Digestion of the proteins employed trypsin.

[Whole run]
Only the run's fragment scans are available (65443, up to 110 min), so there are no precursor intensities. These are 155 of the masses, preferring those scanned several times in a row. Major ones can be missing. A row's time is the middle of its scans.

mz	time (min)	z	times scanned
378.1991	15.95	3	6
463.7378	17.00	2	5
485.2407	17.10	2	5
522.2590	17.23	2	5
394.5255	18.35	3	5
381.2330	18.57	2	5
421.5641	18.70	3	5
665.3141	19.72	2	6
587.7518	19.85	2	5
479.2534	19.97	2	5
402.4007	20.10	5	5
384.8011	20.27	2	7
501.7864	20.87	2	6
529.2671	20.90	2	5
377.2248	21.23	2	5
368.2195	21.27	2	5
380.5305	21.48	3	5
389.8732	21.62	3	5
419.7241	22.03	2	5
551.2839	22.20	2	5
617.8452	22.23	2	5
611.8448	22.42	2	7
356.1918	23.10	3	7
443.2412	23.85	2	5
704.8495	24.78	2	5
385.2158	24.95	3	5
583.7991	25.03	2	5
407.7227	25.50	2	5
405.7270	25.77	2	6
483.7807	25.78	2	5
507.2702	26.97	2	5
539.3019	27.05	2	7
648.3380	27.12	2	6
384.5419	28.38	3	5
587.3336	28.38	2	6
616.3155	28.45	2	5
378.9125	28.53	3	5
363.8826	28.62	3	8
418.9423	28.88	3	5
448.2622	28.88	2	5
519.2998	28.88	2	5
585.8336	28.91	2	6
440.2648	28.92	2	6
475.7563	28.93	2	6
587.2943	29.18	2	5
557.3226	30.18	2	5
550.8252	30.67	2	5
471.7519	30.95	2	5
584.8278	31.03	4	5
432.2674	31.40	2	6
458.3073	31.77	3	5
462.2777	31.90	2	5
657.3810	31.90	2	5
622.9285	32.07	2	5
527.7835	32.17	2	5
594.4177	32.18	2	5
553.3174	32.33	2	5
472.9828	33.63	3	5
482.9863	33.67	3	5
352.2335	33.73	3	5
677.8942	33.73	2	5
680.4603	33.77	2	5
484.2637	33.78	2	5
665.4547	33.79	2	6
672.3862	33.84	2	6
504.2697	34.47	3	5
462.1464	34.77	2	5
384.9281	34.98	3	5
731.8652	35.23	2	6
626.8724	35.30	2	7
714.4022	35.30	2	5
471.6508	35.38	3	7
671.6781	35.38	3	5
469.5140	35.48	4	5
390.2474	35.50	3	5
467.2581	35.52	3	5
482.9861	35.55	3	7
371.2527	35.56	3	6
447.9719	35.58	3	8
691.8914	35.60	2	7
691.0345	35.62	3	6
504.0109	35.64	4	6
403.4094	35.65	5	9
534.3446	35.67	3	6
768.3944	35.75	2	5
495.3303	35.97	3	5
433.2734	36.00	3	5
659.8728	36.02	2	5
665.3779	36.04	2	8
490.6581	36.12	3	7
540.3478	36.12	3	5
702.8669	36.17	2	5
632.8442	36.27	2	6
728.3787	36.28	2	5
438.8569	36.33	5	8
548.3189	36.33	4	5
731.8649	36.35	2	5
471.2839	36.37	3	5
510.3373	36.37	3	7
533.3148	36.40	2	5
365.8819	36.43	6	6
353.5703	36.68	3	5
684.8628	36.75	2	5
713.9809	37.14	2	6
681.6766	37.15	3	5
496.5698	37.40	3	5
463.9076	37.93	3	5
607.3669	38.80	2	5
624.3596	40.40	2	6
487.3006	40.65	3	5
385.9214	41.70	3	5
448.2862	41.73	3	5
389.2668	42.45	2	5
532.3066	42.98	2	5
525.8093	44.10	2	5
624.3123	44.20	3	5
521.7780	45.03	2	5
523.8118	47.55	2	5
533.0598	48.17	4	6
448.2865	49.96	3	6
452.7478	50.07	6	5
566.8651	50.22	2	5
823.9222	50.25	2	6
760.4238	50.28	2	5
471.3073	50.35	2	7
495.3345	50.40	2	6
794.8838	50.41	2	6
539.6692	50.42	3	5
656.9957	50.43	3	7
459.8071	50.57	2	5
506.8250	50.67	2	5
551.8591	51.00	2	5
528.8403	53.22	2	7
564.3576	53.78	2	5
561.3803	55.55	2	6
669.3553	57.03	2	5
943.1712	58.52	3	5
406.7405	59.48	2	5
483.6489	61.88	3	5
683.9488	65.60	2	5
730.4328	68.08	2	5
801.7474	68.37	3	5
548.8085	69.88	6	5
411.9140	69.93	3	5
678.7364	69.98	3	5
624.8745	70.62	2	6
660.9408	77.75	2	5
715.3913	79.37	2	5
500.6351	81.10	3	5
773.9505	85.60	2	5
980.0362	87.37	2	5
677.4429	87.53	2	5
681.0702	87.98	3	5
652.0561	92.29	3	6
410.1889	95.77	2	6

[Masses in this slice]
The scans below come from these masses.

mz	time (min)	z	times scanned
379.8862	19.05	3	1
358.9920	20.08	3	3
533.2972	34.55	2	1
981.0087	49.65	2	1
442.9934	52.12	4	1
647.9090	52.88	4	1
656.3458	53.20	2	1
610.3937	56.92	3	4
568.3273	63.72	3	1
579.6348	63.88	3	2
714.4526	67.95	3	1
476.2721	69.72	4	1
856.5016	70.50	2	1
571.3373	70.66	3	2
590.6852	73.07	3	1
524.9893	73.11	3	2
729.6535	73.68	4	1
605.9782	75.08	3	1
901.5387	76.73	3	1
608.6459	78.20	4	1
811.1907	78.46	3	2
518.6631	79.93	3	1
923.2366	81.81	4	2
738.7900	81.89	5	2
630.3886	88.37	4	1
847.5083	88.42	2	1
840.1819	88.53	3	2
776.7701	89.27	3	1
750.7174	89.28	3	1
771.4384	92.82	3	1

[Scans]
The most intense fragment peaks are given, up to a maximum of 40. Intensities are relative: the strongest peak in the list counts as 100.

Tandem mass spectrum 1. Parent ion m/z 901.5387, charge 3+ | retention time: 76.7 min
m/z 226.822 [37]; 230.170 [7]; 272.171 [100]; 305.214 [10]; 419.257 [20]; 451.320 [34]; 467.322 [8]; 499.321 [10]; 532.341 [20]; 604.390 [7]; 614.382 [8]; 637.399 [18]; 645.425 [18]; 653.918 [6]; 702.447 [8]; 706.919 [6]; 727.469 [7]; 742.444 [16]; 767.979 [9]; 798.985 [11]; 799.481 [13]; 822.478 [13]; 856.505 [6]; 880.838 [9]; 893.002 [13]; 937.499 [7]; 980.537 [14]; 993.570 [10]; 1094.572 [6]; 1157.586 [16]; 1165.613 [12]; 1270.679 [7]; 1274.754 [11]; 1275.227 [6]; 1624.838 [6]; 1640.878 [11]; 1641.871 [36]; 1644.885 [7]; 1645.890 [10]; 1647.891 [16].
Sequences that fit:
- (tmtpro)-K(tmtpro)AYVVGEGALIHELYK(tmtpro) - 99%
Peak labels: y1 (451.320); y2 (614.382); y3 (727.469); y4 (856.505); y5 (993.570); b8 2+ (706.919); b9 2+ (742.444); b10 2+ (798.985); whole tag (305.214); b10 2+ 13C (799.481)
Likely co-fragmented peptide: (tmtpro)-NLLGYDNAWK(tmtpro), 2+, precursor 901.51. Ions: b2 (532.341); y2 (637.399); b3 (645.425); b4 (702.447); y4 (822.478); b6 (980.537); y7 (1157.586); b8 (1165.613); y8 (1270.679)

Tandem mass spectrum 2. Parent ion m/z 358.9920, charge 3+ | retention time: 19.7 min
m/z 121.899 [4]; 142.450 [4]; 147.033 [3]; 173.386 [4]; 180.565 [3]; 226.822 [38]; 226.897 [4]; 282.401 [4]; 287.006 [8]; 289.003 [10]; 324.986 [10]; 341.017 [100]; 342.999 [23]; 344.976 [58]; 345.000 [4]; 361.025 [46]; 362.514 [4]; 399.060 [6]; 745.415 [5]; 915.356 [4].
Sequences that fit: no confident match

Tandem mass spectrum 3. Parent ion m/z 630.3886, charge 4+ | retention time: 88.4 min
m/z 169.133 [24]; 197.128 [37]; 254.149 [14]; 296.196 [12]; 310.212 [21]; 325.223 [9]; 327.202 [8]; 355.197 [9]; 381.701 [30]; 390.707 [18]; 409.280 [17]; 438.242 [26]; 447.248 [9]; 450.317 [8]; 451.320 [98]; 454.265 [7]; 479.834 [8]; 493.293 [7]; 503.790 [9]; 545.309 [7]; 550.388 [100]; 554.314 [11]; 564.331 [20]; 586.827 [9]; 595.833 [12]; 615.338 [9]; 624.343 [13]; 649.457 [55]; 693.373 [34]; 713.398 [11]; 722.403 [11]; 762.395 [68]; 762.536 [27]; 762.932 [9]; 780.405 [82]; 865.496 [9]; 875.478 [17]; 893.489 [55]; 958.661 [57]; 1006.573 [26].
Sequences that fit:
- (tmtpro)-TSAESILTTGPVVPVIVVK(tmtpro) - 99%
Peak labels: y1 (451.320); y2 (550.388); y3 (649.457); y4 (762.536); y6 (958.661); y6 2+ (479.834); b2 (493.293); b3 (564.331); b4 (693.373); b5 (780.405); b6 (893.489); b7 (1006.573); b5-H2O (762.395); b6-H2O (875.478); a6 (865.496); internal-PV-CO (169.133); internal-PV (197.128); internal-GPV (254.149); internal-PVV (296.196); internal-PVI (310.212); internal-TGPV (355.197); internal-VPVI (409.280)

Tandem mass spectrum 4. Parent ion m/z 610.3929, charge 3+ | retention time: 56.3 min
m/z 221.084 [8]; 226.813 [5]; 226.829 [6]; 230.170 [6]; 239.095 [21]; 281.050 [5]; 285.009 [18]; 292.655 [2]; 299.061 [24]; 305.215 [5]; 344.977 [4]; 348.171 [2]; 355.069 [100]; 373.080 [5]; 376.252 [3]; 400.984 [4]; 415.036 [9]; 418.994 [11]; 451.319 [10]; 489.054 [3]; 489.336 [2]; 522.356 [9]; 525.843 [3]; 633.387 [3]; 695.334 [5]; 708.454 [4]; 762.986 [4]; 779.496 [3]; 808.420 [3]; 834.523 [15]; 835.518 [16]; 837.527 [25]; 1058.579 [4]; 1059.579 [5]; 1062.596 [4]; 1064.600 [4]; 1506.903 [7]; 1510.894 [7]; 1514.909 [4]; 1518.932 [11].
Sequences that fit:
- (tmtpro)-ALK(tmtpro)EAGSLK(tmtpro) - 90%
Peak labels: y1 (451.319); y4 (708.454); y5 (779.496); b1 (376.252); b2 (489.336); b4 2+ (525.843); b7 2+ (633.387); whole tag (305.215)

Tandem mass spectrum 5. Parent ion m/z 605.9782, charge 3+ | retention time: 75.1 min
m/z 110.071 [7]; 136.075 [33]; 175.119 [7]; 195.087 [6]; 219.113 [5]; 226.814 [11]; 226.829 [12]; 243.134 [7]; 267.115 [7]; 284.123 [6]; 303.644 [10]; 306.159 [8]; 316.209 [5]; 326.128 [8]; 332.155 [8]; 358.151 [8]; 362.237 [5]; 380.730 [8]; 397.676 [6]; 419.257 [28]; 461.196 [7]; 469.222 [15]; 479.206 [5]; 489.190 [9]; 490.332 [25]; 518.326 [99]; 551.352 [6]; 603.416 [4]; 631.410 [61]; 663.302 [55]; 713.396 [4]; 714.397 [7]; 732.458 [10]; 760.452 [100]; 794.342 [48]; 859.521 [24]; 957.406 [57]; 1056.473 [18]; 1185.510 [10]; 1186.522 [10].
Sequences that fit:
- (tmtpro)-GGVLEVYMGHYMR - 99%
Peak labels: y1 (175.119); y2 (306.159); y3 (469.222); y4 2+ (303.644); y5 (663.302); y5 2+ (332.155); y6 (794.342); y6 2+ (397.676); y7 (957.406); y7 2+ (479.206); y8 (1056.473); y9 (1185.510); b1 (362.237); b2 (419.257); b3 (518.326); b4 (631.410); b5 (760.452); b6 (859.521); a3 (490.332); a4 (603.416); a5 (732.458); internal-GH (195.087); internal-LE (243.134); internal-MGH (326.128); internal-GHY (358.151); internal-YMGH (489.190); imm(H) (110.071); imm(Y) (136.075); y9 13C (1186.522)

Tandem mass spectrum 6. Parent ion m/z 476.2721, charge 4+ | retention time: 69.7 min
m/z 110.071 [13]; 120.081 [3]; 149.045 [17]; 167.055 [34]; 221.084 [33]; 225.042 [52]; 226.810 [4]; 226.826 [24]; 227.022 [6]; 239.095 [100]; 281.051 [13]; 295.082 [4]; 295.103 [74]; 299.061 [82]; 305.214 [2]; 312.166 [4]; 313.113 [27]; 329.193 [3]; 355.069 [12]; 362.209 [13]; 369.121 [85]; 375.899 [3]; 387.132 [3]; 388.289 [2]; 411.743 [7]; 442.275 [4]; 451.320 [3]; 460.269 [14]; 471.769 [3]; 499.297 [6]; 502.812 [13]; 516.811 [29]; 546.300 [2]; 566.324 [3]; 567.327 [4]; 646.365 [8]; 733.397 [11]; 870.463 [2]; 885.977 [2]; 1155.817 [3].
Sequences that fit:
- (tmtpro)-RFDVPLHSFGIGPR - 99%
Peak labels: y3 (329.193); y4 (442.275); y5 (499.297); y6 (646.365); y7 (733.397); y8 (870.463); b3 2+ (362.209); b4 2+ (411.743); b5 2+ (460.269); b6 2+ (516.811); y3-NH3 (312.166); precursor-H2O 4+ (471.769); imm(H) (110.071); imm(F) (120.081); whole tag (305.214)

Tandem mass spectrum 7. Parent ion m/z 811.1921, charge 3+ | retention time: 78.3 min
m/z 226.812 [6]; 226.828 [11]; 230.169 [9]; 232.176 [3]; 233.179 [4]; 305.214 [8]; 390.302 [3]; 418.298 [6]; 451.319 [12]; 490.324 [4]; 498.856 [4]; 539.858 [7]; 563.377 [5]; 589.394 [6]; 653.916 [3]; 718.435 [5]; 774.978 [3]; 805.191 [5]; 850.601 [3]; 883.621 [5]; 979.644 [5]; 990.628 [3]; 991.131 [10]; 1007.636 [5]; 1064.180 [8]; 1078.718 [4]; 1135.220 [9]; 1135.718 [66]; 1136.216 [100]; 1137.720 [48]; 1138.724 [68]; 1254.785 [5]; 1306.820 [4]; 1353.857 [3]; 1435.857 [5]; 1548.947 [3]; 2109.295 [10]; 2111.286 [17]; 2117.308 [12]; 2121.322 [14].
Sequences that fit:
- (tmtpro)-LK(tmtpro)EVVEELK(tmtpro)K(tmtpro) - 99%
Peak labels: y1 (451.319); y2 (883.621); y3 2+ (498.856); y4 2+ (563.377); y5 (1254.785); y6 (1353.857); y9 2+ (1007.636); b1 (418.298); b2 (850.601); b3 (979.644); b3 2+ (490.324); b4 (1078.718); b4 2+ (539.858); b5 2+ (589.394); b6 (1306.820); b6 2+ (653.916); b7 (1435.857); b7 2+ (718.435); b8 (1548.947); b8 2+ (774.978); b9 2+ (991.131); a1 (390.302); precursor-H2O 3+ (805.191); whole tag (305.214)

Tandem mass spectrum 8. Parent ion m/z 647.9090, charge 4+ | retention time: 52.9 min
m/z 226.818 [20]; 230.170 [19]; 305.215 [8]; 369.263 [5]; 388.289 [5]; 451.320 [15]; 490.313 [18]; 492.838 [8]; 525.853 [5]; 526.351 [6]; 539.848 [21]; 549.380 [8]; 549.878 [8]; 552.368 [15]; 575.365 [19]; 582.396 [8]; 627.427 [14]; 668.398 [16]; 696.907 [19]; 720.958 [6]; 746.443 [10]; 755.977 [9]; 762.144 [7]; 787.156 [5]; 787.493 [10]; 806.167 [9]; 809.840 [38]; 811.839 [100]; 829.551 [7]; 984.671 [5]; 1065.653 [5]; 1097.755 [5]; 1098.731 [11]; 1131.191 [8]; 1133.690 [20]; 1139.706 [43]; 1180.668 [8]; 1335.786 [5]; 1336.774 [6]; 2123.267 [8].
Sequences that fit:
- (tmtpro)-K(tmtpro)AGNVAADGVIK(tmtpro)TK(tmtpro) - 99%
Peak labels: y1 (451.320); y2 (552.368); y3 (984.671); y3 2+ (492.838); y4 (1097.755); y4 2+ (549.380); y6 2+ (627.427); y9 2+ (755.977); b1 2+ (369.263); b4 2+ (490.313); b5 2+ (539.848); b6 2+ (575.365); b8 (1335.786); b8 2+ (668.398); b9 2+ (696.907); b10 2+ (746.443); whole tag (305.215); y4 2+ 13C (549.878)

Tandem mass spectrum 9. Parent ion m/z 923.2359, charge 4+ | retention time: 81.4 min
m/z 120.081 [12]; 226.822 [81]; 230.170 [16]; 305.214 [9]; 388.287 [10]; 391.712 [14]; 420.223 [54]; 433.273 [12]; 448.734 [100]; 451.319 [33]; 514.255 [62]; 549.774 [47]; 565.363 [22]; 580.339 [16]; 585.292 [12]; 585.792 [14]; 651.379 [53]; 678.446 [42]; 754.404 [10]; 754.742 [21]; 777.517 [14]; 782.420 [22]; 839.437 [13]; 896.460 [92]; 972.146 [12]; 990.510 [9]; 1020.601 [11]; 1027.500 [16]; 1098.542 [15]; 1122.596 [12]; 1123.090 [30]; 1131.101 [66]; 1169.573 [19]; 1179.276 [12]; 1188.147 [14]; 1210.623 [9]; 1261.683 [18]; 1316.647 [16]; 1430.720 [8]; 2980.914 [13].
Sequences that fit:
- (tmtpro)-GAFAMGGMAAFIPSK(tmtpro)DEEHNN(deam)QVLNK(tmtpro) - 60%
- (tmtpro)-GAFAMGGMAAFIPSK(tmtpro)DEEHNNQ(deam)VLNK(tmtpro) - 35%
The peaks do not settle the modification site.
Peak labels under the best match: y1 (451.319); y2 (565.363); y3 (678.446); y4 (777.517); y6 (1020.601); y14 2+ (1131.101); y14 3+ (754.404); b2 (433.273); b3 (580.339); b4 (651.379); b5 (782.420); b6 (839.437); b7 (896.460); b8 (1027.500); b9 (1098.542); b10 (1169.573); b11 (1316.647); y14-NH3 2+ (1122.596); internal-PSK(tmtpro)DEE (990.510); imm(F) (120.081); whole tag (305.214); y14 3+ 13C (754.742); y14-NH3 2+ 13C (1123.090)

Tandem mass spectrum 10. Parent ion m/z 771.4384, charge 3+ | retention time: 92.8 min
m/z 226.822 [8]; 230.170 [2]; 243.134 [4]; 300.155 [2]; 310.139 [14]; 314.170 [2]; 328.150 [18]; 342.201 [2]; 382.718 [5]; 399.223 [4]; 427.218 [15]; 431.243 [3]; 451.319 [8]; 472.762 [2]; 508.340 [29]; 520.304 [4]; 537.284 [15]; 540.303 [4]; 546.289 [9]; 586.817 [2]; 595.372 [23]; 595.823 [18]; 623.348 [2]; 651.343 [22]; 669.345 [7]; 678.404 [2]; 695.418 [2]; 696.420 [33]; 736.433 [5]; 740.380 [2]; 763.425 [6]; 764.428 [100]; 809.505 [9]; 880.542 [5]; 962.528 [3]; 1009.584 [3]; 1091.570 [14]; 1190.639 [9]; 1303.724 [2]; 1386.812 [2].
Sequences that fit:
- (tmtpro)-TNMIPTEVLEAITSGK(tmtpro) - 99%
Peak labels: y1 (451.319); y2 (508.340); y3 (595.372); y4 (696.420); y5 (809.505); y6 (880.542); y7 (1009.584); b2 (520.304); b3 (651.343); b4 (764.428); b6 (962.528); b7 (1091.570); b8 (1190.639); b9 (1303.724); y4-H2O (678.404); a3 (623.348); a4 (736.433); internal-LE (243.134); internal-PTE-H2O (310.139); internal-LEA (314.170); internal-PTE (328.150); internal-EVL (342.201); internal-PTEV (427.218); internal-PTEVL (540.303); internal-PTEVLE (669.345)

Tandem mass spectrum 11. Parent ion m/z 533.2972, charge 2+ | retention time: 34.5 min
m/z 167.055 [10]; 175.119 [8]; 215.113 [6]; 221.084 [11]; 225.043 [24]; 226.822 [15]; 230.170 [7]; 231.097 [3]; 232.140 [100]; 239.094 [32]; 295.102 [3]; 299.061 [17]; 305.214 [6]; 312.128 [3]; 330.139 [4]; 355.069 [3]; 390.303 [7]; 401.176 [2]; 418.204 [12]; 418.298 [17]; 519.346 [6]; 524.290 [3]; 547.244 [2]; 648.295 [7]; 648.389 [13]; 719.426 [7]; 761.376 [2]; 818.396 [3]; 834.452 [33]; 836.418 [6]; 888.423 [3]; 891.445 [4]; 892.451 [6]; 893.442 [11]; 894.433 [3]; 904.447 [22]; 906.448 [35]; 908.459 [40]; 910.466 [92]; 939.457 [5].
Sequences that fit:
- (tmtpro)-ITEADGR - 99%
Peak labels: y1 (175.119); y2 (232.140); y4 (418.204); y5 (547.244); y6 (648.295); b1 (418.298); b2 (519.346); b3 (648.389); b4 (719.426); b5 (834.452); y2-NH3 (215.113); y3-NH3 (330.139); y4-NH3 (401.176); a1 (390.303); precursor-H2O 2+ (524.290); whole tag (305.214)

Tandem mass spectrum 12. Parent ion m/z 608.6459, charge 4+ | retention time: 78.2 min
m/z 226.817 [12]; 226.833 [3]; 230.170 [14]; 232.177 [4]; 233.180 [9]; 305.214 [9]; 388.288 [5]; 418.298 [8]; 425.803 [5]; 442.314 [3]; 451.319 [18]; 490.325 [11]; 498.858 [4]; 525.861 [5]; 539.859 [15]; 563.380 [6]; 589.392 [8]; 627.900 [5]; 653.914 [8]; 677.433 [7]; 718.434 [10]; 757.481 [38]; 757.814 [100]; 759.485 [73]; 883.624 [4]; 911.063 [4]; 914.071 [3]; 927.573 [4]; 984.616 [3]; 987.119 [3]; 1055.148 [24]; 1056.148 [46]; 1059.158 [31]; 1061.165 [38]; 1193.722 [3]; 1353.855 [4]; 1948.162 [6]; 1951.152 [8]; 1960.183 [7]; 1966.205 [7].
Same neutral mass as scan 7, at another charge and at about the same time. The peaks in common include scan 7's b5 2+, b6 2+, b7 2+, y1, y2, y3 2+, y4 2+ and y6.
Sequences that fit:
- (tmtpro)-LK(tmtpro)EVVEELK(tmtpro)K(tmtpro) - 99%
Peak labels: y1 (451.319); y2 (883.624); y2 2+ (442.314); y3 2+ (498.858); y4 2+ (563.380); y5 2+ (627.900); y6 (1353.855); y6 2+ (677.433); b1 (418.298); b2 2+ (425.803); b3 2+ (490.325); b4 2+ (539.859); b5 2+ (589.392); b6 2+ (653.914); b7 2+ (718.434); whole tag (305.214)

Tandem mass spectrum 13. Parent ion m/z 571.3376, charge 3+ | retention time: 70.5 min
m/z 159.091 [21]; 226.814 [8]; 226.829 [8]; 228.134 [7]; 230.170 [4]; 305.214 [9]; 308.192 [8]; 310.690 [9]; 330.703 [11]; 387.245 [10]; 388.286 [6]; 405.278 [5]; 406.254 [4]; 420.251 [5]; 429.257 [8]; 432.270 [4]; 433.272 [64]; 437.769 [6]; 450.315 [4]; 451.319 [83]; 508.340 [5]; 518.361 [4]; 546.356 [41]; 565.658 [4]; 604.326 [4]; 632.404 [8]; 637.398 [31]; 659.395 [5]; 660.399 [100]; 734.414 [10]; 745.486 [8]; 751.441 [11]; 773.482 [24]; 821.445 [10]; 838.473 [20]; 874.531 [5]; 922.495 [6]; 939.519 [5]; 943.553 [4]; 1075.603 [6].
Sequences that fit:
- (tmtpro)-QLNLTSNWK(tmtpro) - 99%
Peak labels: y1 (451.319); y2 (637.398); y3 (751.441); y4 (838.473); y5 (939.519); b1 (433.272); b2 (546.356); b3 (660.399); b4 (773.482); b5 (874.531); b7 (1075.603); y2-NH3 2+ (310.690); y3-NH3 (734.414); y4-NH3 (821.445); y5-NH3 (922.495); b6-H2O (943.553); a1 (405.278); a2 (518.361); a3 (632.404); a4 (745.486); precursor-NH3 3+ (565.658); internal-LN (228.134); imm(W) (159.091); whole tag (305.214)

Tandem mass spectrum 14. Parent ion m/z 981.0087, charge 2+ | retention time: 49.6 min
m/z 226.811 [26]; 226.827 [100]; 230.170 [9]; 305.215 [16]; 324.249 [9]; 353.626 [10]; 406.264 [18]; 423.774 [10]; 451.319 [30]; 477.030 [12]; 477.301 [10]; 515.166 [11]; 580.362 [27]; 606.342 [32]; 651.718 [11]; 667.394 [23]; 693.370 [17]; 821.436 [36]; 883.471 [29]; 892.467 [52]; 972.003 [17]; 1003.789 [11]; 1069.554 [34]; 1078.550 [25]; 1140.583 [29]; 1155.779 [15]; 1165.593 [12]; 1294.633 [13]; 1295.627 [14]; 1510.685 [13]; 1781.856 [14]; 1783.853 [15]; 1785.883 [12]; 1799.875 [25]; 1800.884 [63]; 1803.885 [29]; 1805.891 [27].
Sequences that fit:
- (tmtpro)-TAESQAWSESEK(tmtpro) - 99%
Peak labels: y1 (451.319); y2 (580.362); y3 (667.394); y5 (883.471); y6 (1069.554); y7 (1140.583); b1 (406.264); b2 (477.301); b3 (606.342); b4 (693.370); b5 (821.436); b6 (892.467); b7 (1078.550); b8 (1165.593); b9 (1294.633); b11 (1510.685); precursor-H2O 2+ (972.003); whole tag (305.215); b9 13C (1295.627)

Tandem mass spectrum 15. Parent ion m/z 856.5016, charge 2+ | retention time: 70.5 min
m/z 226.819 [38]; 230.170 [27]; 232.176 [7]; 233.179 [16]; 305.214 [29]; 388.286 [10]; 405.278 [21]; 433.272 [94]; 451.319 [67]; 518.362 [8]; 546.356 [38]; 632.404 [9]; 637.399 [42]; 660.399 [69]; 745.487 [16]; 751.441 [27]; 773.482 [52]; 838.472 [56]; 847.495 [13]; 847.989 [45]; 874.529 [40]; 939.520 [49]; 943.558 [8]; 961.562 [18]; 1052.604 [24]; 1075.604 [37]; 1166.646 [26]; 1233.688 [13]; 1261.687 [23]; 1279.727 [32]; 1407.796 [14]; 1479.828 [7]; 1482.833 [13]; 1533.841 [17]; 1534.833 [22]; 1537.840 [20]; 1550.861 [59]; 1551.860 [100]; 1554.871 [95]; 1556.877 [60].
Same neutral mass as scan 13, in a different charge state and at about the same time. Shared peaks include that scan's b4, b5, b7, y1, y2, y3, y4 and y5.
Sequences that fit:
- (tmtpro)-QLNLTSNWK(tmtpro) - 99%
Peak labels: y1 (451.319); y2 (637.399); y3 (751.441); y4 (838.472); y5 (939.520); y6 (1052.604); y7 (1166.646); y8 (1279.727); b1 (433.272); b2 (546.356); b3 (660.399); b4 (773.482); b5 (874.529); b6 (961.562); b7 (1075.604); b8 (1261.687); b6-H2O (943.558); a1 (405.278); a2 (518.362); a3 (632.404); a4 (745.487); a8 (1233.688); precursor-H2O 2+ (847.495); precursor-NH3 2+ (847.989); whole tag (305.214)

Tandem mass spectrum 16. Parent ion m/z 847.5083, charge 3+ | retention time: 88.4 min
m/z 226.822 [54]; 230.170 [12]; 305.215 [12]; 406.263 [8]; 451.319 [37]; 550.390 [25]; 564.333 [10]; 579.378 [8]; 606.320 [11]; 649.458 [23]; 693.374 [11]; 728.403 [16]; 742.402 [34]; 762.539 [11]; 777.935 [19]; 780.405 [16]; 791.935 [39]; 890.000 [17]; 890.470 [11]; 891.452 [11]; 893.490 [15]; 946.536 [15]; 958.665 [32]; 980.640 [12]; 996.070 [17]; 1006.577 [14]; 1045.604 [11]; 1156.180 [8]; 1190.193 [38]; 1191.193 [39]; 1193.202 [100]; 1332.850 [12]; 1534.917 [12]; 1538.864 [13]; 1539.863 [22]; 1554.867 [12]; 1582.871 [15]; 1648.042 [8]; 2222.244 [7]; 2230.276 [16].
Sequences that fit: none found

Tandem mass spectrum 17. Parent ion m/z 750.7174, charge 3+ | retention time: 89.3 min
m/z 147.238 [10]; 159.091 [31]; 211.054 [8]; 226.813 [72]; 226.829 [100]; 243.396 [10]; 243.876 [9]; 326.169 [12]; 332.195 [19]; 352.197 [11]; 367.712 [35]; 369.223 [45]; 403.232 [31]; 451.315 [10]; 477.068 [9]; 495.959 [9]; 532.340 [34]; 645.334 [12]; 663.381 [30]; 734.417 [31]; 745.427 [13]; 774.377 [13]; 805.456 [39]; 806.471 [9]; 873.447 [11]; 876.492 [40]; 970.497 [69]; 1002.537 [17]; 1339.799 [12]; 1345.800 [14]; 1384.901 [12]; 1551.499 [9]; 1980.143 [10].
Sequences that fit:
- (tmtpro)-NIMAAAWSMPVEFEPPR - 99%
Peak labels: y3 (369.223); y5 (645.334); y6 (774.377); y7 (873.447); y8 (970.497); b2 (532.340); b3 (663.381); b4 (734.417); b5 (805.456); b6 (876.492); y3-NH3 (352.197); internal-PVE (326.169); imm(W) (159.091)

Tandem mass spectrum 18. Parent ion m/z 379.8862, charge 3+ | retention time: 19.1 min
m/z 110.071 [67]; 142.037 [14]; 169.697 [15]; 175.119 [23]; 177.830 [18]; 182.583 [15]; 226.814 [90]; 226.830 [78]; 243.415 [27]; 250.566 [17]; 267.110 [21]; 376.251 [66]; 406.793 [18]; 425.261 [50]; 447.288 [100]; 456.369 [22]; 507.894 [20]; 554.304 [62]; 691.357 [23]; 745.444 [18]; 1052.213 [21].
Sequences that fit:
- (tmtpro)-AAHEHIR - 98%
Peak labels: y1 (175.119); y3 (425.261); y4 (554.304); y5 (691.357); b1 (376.251); b2 (447.288); internal-HE (267.110); imm(H) (110.071)

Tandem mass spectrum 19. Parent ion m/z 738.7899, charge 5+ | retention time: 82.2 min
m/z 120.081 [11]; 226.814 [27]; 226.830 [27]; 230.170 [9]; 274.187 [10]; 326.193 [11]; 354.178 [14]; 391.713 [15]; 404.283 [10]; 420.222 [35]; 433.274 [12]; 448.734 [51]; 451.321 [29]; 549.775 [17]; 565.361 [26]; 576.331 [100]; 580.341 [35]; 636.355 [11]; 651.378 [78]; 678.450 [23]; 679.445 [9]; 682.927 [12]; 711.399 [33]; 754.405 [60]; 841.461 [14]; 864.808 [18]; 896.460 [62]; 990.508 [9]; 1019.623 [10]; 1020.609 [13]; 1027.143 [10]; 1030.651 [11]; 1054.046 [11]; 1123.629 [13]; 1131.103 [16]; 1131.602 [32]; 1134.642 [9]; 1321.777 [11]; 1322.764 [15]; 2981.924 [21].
Sequences that fit:
- (tmtpro)-GAFAMGGMAAFIPSK(tmtpro)DEEHN(deam)NQVLNK(tmtpro) - 40%
- (tmtpro)-GAFAMGGMAAFIPSK(tmtpro)DEEHNN(deam)QVLNK(tmtpro) - 30%
- (tmtpro)-GAFAMGGMAAFIPSK(tmtpro)DEEHNNQ(deam)VLNK(tmtpro) - 15%
The peaks do not settle the modification site.
Peak labels under the best match: y1 (451.321); y2 (565.361); y3 (678.450); y6 (1019.623); y7 (1134.642); y8 2+ (636.355); y14 2+ (1131.103); y14 3+ (754.405); y17 3+ (864.808); b2 (433.274); b3 (580.341); b4 (651.378); b7 (896.460); internal-PSK(tmtpro)DEE (990.508); imm(F) (120.081); y14 2+ 13C (1131.602)

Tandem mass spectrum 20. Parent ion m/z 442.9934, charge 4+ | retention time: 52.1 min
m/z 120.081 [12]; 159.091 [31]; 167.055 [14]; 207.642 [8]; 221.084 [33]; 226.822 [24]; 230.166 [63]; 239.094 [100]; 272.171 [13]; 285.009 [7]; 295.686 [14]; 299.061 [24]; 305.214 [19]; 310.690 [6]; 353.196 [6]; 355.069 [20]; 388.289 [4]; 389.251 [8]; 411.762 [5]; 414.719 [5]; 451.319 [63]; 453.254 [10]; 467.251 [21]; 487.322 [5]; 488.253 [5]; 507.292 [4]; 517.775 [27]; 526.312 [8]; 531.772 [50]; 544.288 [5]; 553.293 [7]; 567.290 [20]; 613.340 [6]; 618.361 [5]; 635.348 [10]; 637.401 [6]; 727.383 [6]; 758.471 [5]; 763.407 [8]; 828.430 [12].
Sequences that fit:
- (tmtpro)-MIMLFTNSHTIR picked at isotope +1 - 65%
- something unlisted - 35%
Peak labels: y3 (389.251); y4 (526.312); y5 (613.340); y6 (727.383); y7 (828.430); y7 2+ (414.719); y8 2+ (488.253); imm(F) (120.081); whole tag (305.214)

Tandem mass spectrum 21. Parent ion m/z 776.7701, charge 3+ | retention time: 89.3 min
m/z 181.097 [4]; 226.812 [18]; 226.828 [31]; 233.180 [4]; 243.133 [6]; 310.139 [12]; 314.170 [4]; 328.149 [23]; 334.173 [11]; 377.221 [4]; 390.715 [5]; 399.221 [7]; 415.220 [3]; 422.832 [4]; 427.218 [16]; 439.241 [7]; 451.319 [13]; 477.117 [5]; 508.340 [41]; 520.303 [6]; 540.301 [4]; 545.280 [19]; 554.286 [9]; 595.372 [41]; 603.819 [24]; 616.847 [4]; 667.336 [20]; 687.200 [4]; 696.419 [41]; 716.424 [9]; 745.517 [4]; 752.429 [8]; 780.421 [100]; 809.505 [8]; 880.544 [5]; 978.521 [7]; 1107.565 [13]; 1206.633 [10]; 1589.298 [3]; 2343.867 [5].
Relative to scan 10, the neutral mass is about 16.00 Da heavier. Shared peaks include scan 10's b2, y1, y2, y3, y4, y5 and y6. Shifted by that mass: that scan's b3 to 667.336, b4 to 780.421, b6 to 978.521, b7 to 1107.565, b8 to 1206.633.
Sequences that fit:
- (tmtpro)-TNM(ox)IPTEVLEAITSGK(tmtpro) - 99%
Peak labels: y1 (451.319); y2 (508.340); y3 (595.372); y4 (696.419); y5 (809.505); y6 (880.544); b2 (520.303); b3 (667.336); b4 (780.421); b6 (978.521); b7 (1107.565); b8 (1206.633); b4-CH4SO (716.424); a4 (752.429); internal-LE (243.133); internal-PTE-H2O (310.139); internal-LEA (314.170); internal-PTE (328.149); internal-EAIT (415.220); internal-PTEV (427.218); internal-PTEVL (540.301)

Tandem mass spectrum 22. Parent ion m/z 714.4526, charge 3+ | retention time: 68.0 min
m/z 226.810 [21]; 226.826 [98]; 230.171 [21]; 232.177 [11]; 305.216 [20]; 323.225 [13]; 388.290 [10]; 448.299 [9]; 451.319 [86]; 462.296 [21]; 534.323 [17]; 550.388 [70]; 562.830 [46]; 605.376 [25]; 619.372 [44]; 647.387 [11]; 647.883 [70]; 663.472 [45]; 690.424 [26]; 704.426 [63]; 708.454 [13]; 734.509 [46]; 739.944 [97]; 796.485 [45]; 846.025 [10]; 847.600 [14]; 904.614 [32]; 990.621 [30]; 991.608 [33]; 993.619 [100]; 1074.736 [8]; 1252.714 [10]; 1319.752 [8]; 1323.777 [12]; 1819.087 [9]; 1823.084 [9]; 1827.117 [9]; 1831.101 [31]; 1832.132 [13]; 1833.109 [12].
Sequences that fit:
- (tmtpro)-K(tmtpro)GEGSGIGLAIVK(tmtpro) - 99%
Peak labels: y1 (451.319); y2 (550.388); y3 (663.472); y4 (734.509); y5 (847.600); y6 (904.614); b3 2+ (462.296); b5 2+ (534.323); b6 2+ (562.830); b7 2+ (619.372); b8 2+ (647.883); b9 2+ (704.426); b10 2+ (739.944); b11 2+ (796.485); b12 2+ (846.025); precursor-H2O 3+ (708.454); whole tag (305.216)

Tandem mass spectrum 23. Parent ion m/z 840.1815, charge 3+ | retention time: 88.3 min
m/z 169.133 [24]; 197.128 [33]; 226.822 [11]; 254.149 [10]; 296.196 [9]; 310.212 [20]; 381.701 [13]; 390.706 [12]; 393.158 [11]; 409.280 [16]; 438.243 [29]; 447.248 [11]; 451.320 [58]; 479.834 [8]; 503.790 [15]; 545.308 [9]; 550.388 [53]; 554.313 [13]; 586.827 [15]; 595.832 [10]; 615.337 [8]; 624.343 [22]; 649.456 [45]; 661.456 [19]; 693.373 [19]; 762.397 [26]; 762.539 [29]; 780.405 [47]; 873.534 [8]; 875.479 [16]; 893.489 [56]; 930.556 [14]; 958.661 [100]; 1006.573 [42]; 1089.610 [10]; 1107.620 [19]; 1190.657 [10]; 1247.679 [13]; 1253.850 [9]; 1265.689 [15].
Same neutral mass as scan 3, at another charge and at about the same time. The peaks in common include scan 3's b6, b7, y1, y2, y3, y4, y6 and y6 2+.
Sequences that fit:
- (tmtpro)-TSAESILTTGPVVPVIVVK(tmtpro) - 99%
Peak labels: y1 (451.320); y2 (550.388); y3 (649.456); y4 (762.539); y6 (958.661); y6 2+ (479.834); y9 (1253.850); b4 (693.373); b5 (780.405); b6 (893.489); b7 (1006.573); b8 (1107.620); b10 (1265.689); b5-H2O (762.397); b6-H2O (875.479); b8-H2O (1089.610); b9-H2O (1190.657); b10-H2O (1247.679); internal-PV-CO (169.133); internal-PV (197.128); internal-GPV (254.149); internal-PVV (296.196); internal-PVI (310.212); internal-VPVI (409.280)

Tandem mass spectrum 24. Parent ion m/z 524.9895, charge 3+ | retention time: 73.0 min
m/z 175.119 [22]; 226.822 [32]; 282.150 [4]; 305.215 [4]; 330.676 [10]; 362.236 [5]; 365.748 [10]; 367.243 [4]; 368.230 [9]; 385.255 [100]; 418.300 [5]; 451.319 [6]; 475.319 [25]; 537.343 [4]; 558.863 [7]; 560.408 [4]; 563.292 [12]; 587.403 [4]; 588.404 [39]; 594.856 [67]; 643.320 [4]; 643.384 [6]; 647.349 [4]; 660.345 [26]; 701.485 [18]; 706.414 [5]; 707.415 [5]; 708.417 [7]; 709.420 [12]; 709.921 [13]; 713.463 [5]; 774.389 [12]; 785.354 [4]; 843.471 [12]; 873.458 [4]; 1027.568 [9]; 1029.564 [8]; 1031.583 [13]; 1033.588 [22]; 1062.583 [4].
Sequences that fit:
- (tmtpro)-LGVRPVFDPLR - 99%
Peak labels: y1 (175.119); y3 (385.255); y5 (647.349); y7 (843.471); b1 (418.300); b2 (475.319); b4 2+ (365.748); b7 2+ (537.343); b8 2+ (594.856); b9 2+ (643.384); y3-H2O (367.243); y3-NH3 (368.230); b4-NH3 (713.463); whole tag (305.215)
Likely co-fragmented peptide: (tmtpro)-GLIIVNPPYGAR, 3+, precursor 525.32. Ions: y5 (563.292); b3 (588.404); y6 (660.345); b4 (701.485); y7 (774.389); y8 (873.458)

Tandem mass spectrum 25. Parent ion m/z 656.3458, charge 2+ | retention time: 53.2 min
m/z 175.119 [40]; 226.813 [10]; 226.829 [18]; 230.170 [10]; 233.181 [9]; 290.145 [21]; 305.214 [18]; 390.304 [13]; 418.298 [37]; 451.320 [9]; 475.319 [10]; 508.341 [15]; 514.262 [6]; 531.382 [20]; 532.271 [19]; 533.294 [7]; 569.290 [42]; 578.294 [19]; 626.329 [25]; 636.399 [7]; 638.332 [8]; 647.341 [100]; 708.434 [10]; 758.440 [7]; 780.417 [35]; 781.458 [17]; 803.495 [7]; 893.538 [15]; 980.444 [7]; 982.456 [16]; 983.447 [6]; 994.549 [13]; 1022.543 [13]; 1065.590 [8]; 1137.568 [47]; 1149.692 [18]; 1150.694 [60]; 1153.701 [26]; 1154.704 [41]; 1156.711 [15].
Sequences that fit: unassigned

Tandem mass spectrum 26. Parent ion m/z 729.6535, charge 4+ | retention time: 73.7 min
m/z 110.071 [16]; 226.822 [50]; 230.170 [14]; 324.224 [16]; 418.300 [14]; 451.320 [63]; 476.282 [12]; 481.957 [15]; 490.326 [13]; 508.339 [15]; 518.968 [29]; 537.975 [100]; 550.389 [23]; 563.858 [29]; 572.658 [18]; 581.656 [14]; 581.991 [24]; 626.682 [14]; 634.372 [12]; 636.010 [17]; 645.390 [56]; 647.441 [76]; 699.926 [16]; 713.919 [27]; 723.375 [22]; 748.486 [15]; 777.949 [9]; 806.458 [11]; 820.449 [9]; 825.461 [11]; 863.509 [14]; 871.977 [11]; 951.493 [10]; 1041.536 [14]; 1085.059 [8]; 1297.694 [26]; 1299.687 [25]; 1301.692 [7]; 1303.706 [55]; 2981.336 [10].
Sequences that fit:
- (tmtpro)-K(tmtpro)LEFYHQGMYFDTPVK(tmtpro) - 99%
Peak labels: y1 (451.320); y2 (550.389); y3 (647.441); y3 2+ (324.224); y4 (748.486); y5 (863.509); b3 2+ (490.326); b4 2+ (563.858); b5 2+ (645.390); b6 2+ (713.919); b6 3+ (476.282); b7 2+ (777.949); b7 3+ (518.968); b8 2+ (806.458); b8 3+ (537.975); b9 2+ (871.977); b9 3+ (581.656); b10 3+ (636.010); b12 3+ (723.375); imm(H) (110.071); b9 3+ 13C (581.991)

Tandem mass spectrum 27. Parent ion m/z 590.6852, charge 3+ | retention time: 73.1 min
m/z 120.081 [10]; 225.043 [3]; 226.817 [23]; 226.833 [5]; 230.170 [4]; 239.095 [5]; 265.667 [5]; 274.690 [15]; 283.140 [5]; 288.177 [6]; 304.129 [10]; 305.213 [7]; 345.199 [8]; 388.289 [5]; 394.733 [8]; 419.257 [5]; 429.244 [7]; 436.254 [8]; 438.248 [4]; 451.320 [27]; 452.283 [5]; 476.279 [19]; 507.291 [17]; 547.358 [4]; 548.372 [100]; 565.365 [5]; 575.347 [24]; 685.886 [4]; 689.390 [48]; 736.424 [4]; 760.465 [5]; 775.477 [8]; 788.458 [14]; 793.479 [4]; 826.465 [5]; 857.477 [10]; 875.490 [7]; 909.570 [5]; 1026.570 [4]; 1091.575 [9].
Sequences that fit:
- (tmtpro)-NGVNVSFSIPK(tmtpro) - 99%
Peak labels: y1 (451.320); y2 (548.372); y2 2+ (274.690); b1 (419.257); b2 (476.279); b3 (575.347); b4 (689.390); b5 (788.458); b6 (875.490); b6-H2O (857.477); b8-H2O (1091.575); a5 (760.465); imm(F) (120.081); whole tag (305.213)

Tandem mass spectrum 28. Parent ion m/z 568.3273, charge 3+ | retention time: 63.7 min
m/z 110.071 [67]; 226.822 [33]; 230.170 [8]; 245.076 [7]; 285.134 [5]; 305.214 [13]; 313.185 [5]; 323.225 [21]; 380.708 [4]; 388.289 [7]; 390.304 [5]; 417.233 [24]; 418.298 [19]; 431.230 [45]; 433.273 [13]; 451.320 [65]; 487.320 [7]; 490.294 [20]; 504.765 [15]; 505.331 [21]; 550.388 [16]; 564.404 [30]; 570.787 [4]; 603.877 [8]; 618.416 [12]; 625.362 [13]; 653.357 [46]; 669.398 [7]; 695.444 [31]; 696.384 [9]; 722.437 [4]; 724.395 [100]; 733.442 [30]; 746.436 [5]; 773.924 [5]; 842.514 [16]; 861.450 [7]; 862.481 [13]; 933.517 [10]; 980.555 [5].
Sequences that fit:
- (tmtpro)-QGYAHFMLK(tmtpro) - 90%
Peak labels: y1 (451.320); y2 (564.404); y3 (695.444); y4 (842.514); b1 (433.273); b2 (490.294); b3 (653.357); b4 (724.395); b5 (861.450); b5 2+ (431.230); b6 2+ (504.765); a3 (625.362); internal-HF (285.134); imm(H) (110.071); whole tag (305.214)

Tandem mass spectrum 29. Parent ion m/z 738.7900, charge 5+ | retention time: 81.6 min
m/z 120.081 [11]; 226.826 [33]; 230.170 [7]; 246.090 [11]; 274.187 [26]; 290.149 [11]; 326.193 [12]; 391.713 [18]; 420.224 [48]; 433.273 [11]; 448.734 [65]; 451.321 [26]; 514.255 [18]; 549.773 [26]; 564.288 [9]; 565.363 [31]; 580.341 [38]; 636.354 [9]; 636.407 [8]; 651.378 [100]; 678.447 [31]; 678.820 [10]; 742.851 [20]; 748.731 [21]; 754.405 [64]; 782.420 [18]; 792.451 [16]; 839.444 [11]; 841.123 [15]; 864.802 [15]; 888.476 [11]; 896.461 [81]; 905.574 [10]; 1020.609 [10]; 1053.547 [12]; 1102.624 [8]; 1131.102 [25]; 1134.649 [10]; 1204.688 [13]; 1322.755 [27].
Sequences that fit:
- (tmtpro)-GAFAMGGMAAFIPSK(tmtpro)DEEHNN(deam)QVLNK(tmtpro) - 90%
- (tmtpro)-GAFAMGGMAAFIPSK(tmtpro)DEEHN(deam)NQVLNK(tmtpro) - 10%
The peaks do not settle the modification site.
Peak labels under the best match: y1 (451.321); y2 (565.363); y3 (678.447); y5 (905.574); y6 (1020.609); y7 (1134.649); y8 2+ (636.354); y14 2+ (1131.102); y14 3+ (754.405); y16 3+ (841.123); y17 3+ (864.802); y18 3+ (888.476); b2 (433.273); b3 (580.341); b4 (651.378); b5 (782.420); b6 (839.444); b7 (896.461); internal-MGG (246.090); internal-AFA (290.149); imm(F) (120.081)

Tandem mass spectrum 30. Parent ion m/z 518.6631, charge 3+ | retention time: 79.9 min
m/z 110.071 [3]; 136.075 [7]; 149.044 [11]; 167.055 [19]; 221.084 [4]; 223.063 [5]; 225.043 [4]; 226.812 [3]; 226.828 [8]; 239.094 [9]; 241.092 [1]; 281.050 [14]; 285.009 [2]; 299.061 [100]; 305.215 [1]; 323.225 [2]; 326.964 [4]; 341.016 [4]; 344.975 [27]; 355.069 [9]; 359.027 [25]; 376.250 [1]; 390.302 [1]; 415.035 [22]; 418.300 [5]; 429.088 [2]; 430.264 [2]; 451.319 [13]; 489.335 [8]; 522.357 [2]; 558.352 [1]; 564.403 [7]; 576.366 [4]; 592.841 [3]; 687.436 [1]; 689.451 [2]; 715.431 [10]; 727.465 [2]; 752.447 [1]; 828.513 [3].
Sequences that fit:
- (tmtpro)-ALSILTEAK(tmtpro) - 90%
Peak labels: y1 (451.319); y2 (522.357); y4 (752.447); b1 (376.250); b2 (489.335); b3 (576.366); b4 (689.451); b3-H2O (558.352); whole tag (305.215)

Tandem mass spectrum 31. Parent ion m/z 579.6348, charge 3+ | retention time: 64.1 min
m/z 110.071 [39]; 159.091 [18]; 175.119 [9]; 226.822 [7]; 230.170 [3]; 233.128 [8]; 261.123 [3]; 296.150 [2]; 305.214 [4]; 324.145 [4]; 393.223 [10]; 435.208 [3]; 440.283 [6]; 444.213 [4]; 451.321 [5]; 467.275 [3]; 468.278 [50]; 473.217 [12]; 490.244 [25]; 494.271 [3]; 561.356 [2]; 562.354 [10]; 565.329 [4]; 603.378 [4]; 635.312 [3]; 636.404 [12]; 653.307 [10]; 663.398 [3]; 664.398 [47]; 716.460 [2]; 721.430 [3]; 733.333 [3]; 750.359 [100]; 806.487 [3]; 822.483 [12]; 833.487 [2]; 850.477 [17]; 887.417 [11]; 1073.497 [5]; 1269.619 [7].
Sequences that fit:
- (tmtpro)-YPVWHPYPSMR - 99%
Peak labels: y1 (175.119); y4 (490.244); y5 (653.307); y6 (750.359); y7 (887.417); y7 2+ (444.213); y8 (1073.497); y10 (1269.619); y10 2+ (635.312); b1 (468.278); b2 (565.329); b3 (664.398); b4 (850.477); b5 2+ (494.271); y4-NH3 (473.217); y6-NH3 (733.333); y7-H2O 2+ (435.208); a1 (440.283); a3 (636.404); a4 (822.483); internal-PY-CO (233.128); internal-PY (261.123); internal-WH-CO (296.150); internal-WH (324.145); imm(H) (110.071); imm(W) (159.091); whole tag (305.214)

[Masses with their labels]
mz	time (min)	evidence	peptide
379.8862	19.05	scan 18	(tmtpro)-AAHEHIR
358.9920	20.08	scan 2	unknown
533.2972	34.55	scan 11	(tmtpro)-ITEADGR
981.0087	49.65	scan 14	(tmtpro)-TAESQAWSESEK(tmtpro)
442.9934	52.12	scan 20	(tmtpro)-MIMLFTNSHTIR picked at isotope +1 (uncertain)
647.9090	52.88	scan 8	(tmtpro)-K(tmtpro)AGNVAADGVIK(tmtpro)TK(tmtpro)
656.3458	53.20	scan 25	unknown
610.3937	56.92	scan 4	(tmtpro)-ALK(tmtpro)EAGSLK(tmtpro)
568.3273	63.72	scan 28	(tmtpro)-QGYAHFMLK(tmtpro)
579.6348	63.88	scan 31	(tmtpro)-YPVWHPYPSMR
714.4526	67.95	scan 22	(tmtpro)-K(tmtpro)GEGSGIGLAIVK(tmtpro)
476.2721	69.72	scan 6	(tmtpro)-RFDVPLHSFGIGPR
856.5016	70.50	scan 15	(tmtpro)-QLNLTSNWK(tmtpro)
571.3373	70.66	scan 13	(tmtpro)-QLNLTSNWK(tmtpro)
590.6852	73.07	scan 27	(tmtpro)-NGVNVSFSIPK(tmtpro)
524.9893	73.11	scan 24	(tmtpro)-LGVRPVFDPLR
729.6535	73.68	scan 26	(tmtpro)-K(tmtpro)LEFYHQGMYFDTPVK(tmtpro)
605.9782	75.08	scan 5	(tmtpro)-GGVLEVYMGHYMR
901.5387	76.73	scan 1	(tmtpro)-K(tmtpro)AYVVGEGALIHELYK(tmtpro)
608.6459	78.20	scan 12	(tmtpro)-LK(tmtpro)EVVEELK(tmtpro)K(tmtpro)
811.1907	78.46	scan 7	(tmtpro)-LK(tmtpro)EVVEELK(tmtpro)K(tmtpro)
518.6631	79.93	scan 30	(tmtpro)-ALSILTEAK(tmtpro)
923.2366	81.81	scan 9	(tmtpro)-GAFAMGGMAAFIPSK(tmtpro)DEEHNN(deam)QVLNK(tmtpro) (site uncertain)
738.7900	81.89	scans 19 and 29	(tmtpro)-GAFAMGGMAAFIPSK(tmtpro)DEEHNN(deam)QVLNK(tmtpro) (site uncertain)
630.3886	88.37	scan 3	(tmtpro)-TSAESILTTGPVVPVIVVK(tmtpro)
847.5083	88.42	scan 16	unknown
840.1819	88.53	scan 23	(tmtpro)-TSAESILTTGPVVPVIVVK(tmtpro)
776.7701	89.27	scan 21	(tmtpro)-TNM(ox)IPTEVLEAITSGK(tmtpro)
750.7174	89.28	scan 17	(tmtpro)-NIMAAAWSMPVEFEPPR
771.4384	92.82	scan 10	(tmtpro)-TNMIPTEVLEAITSGK(tmtpro)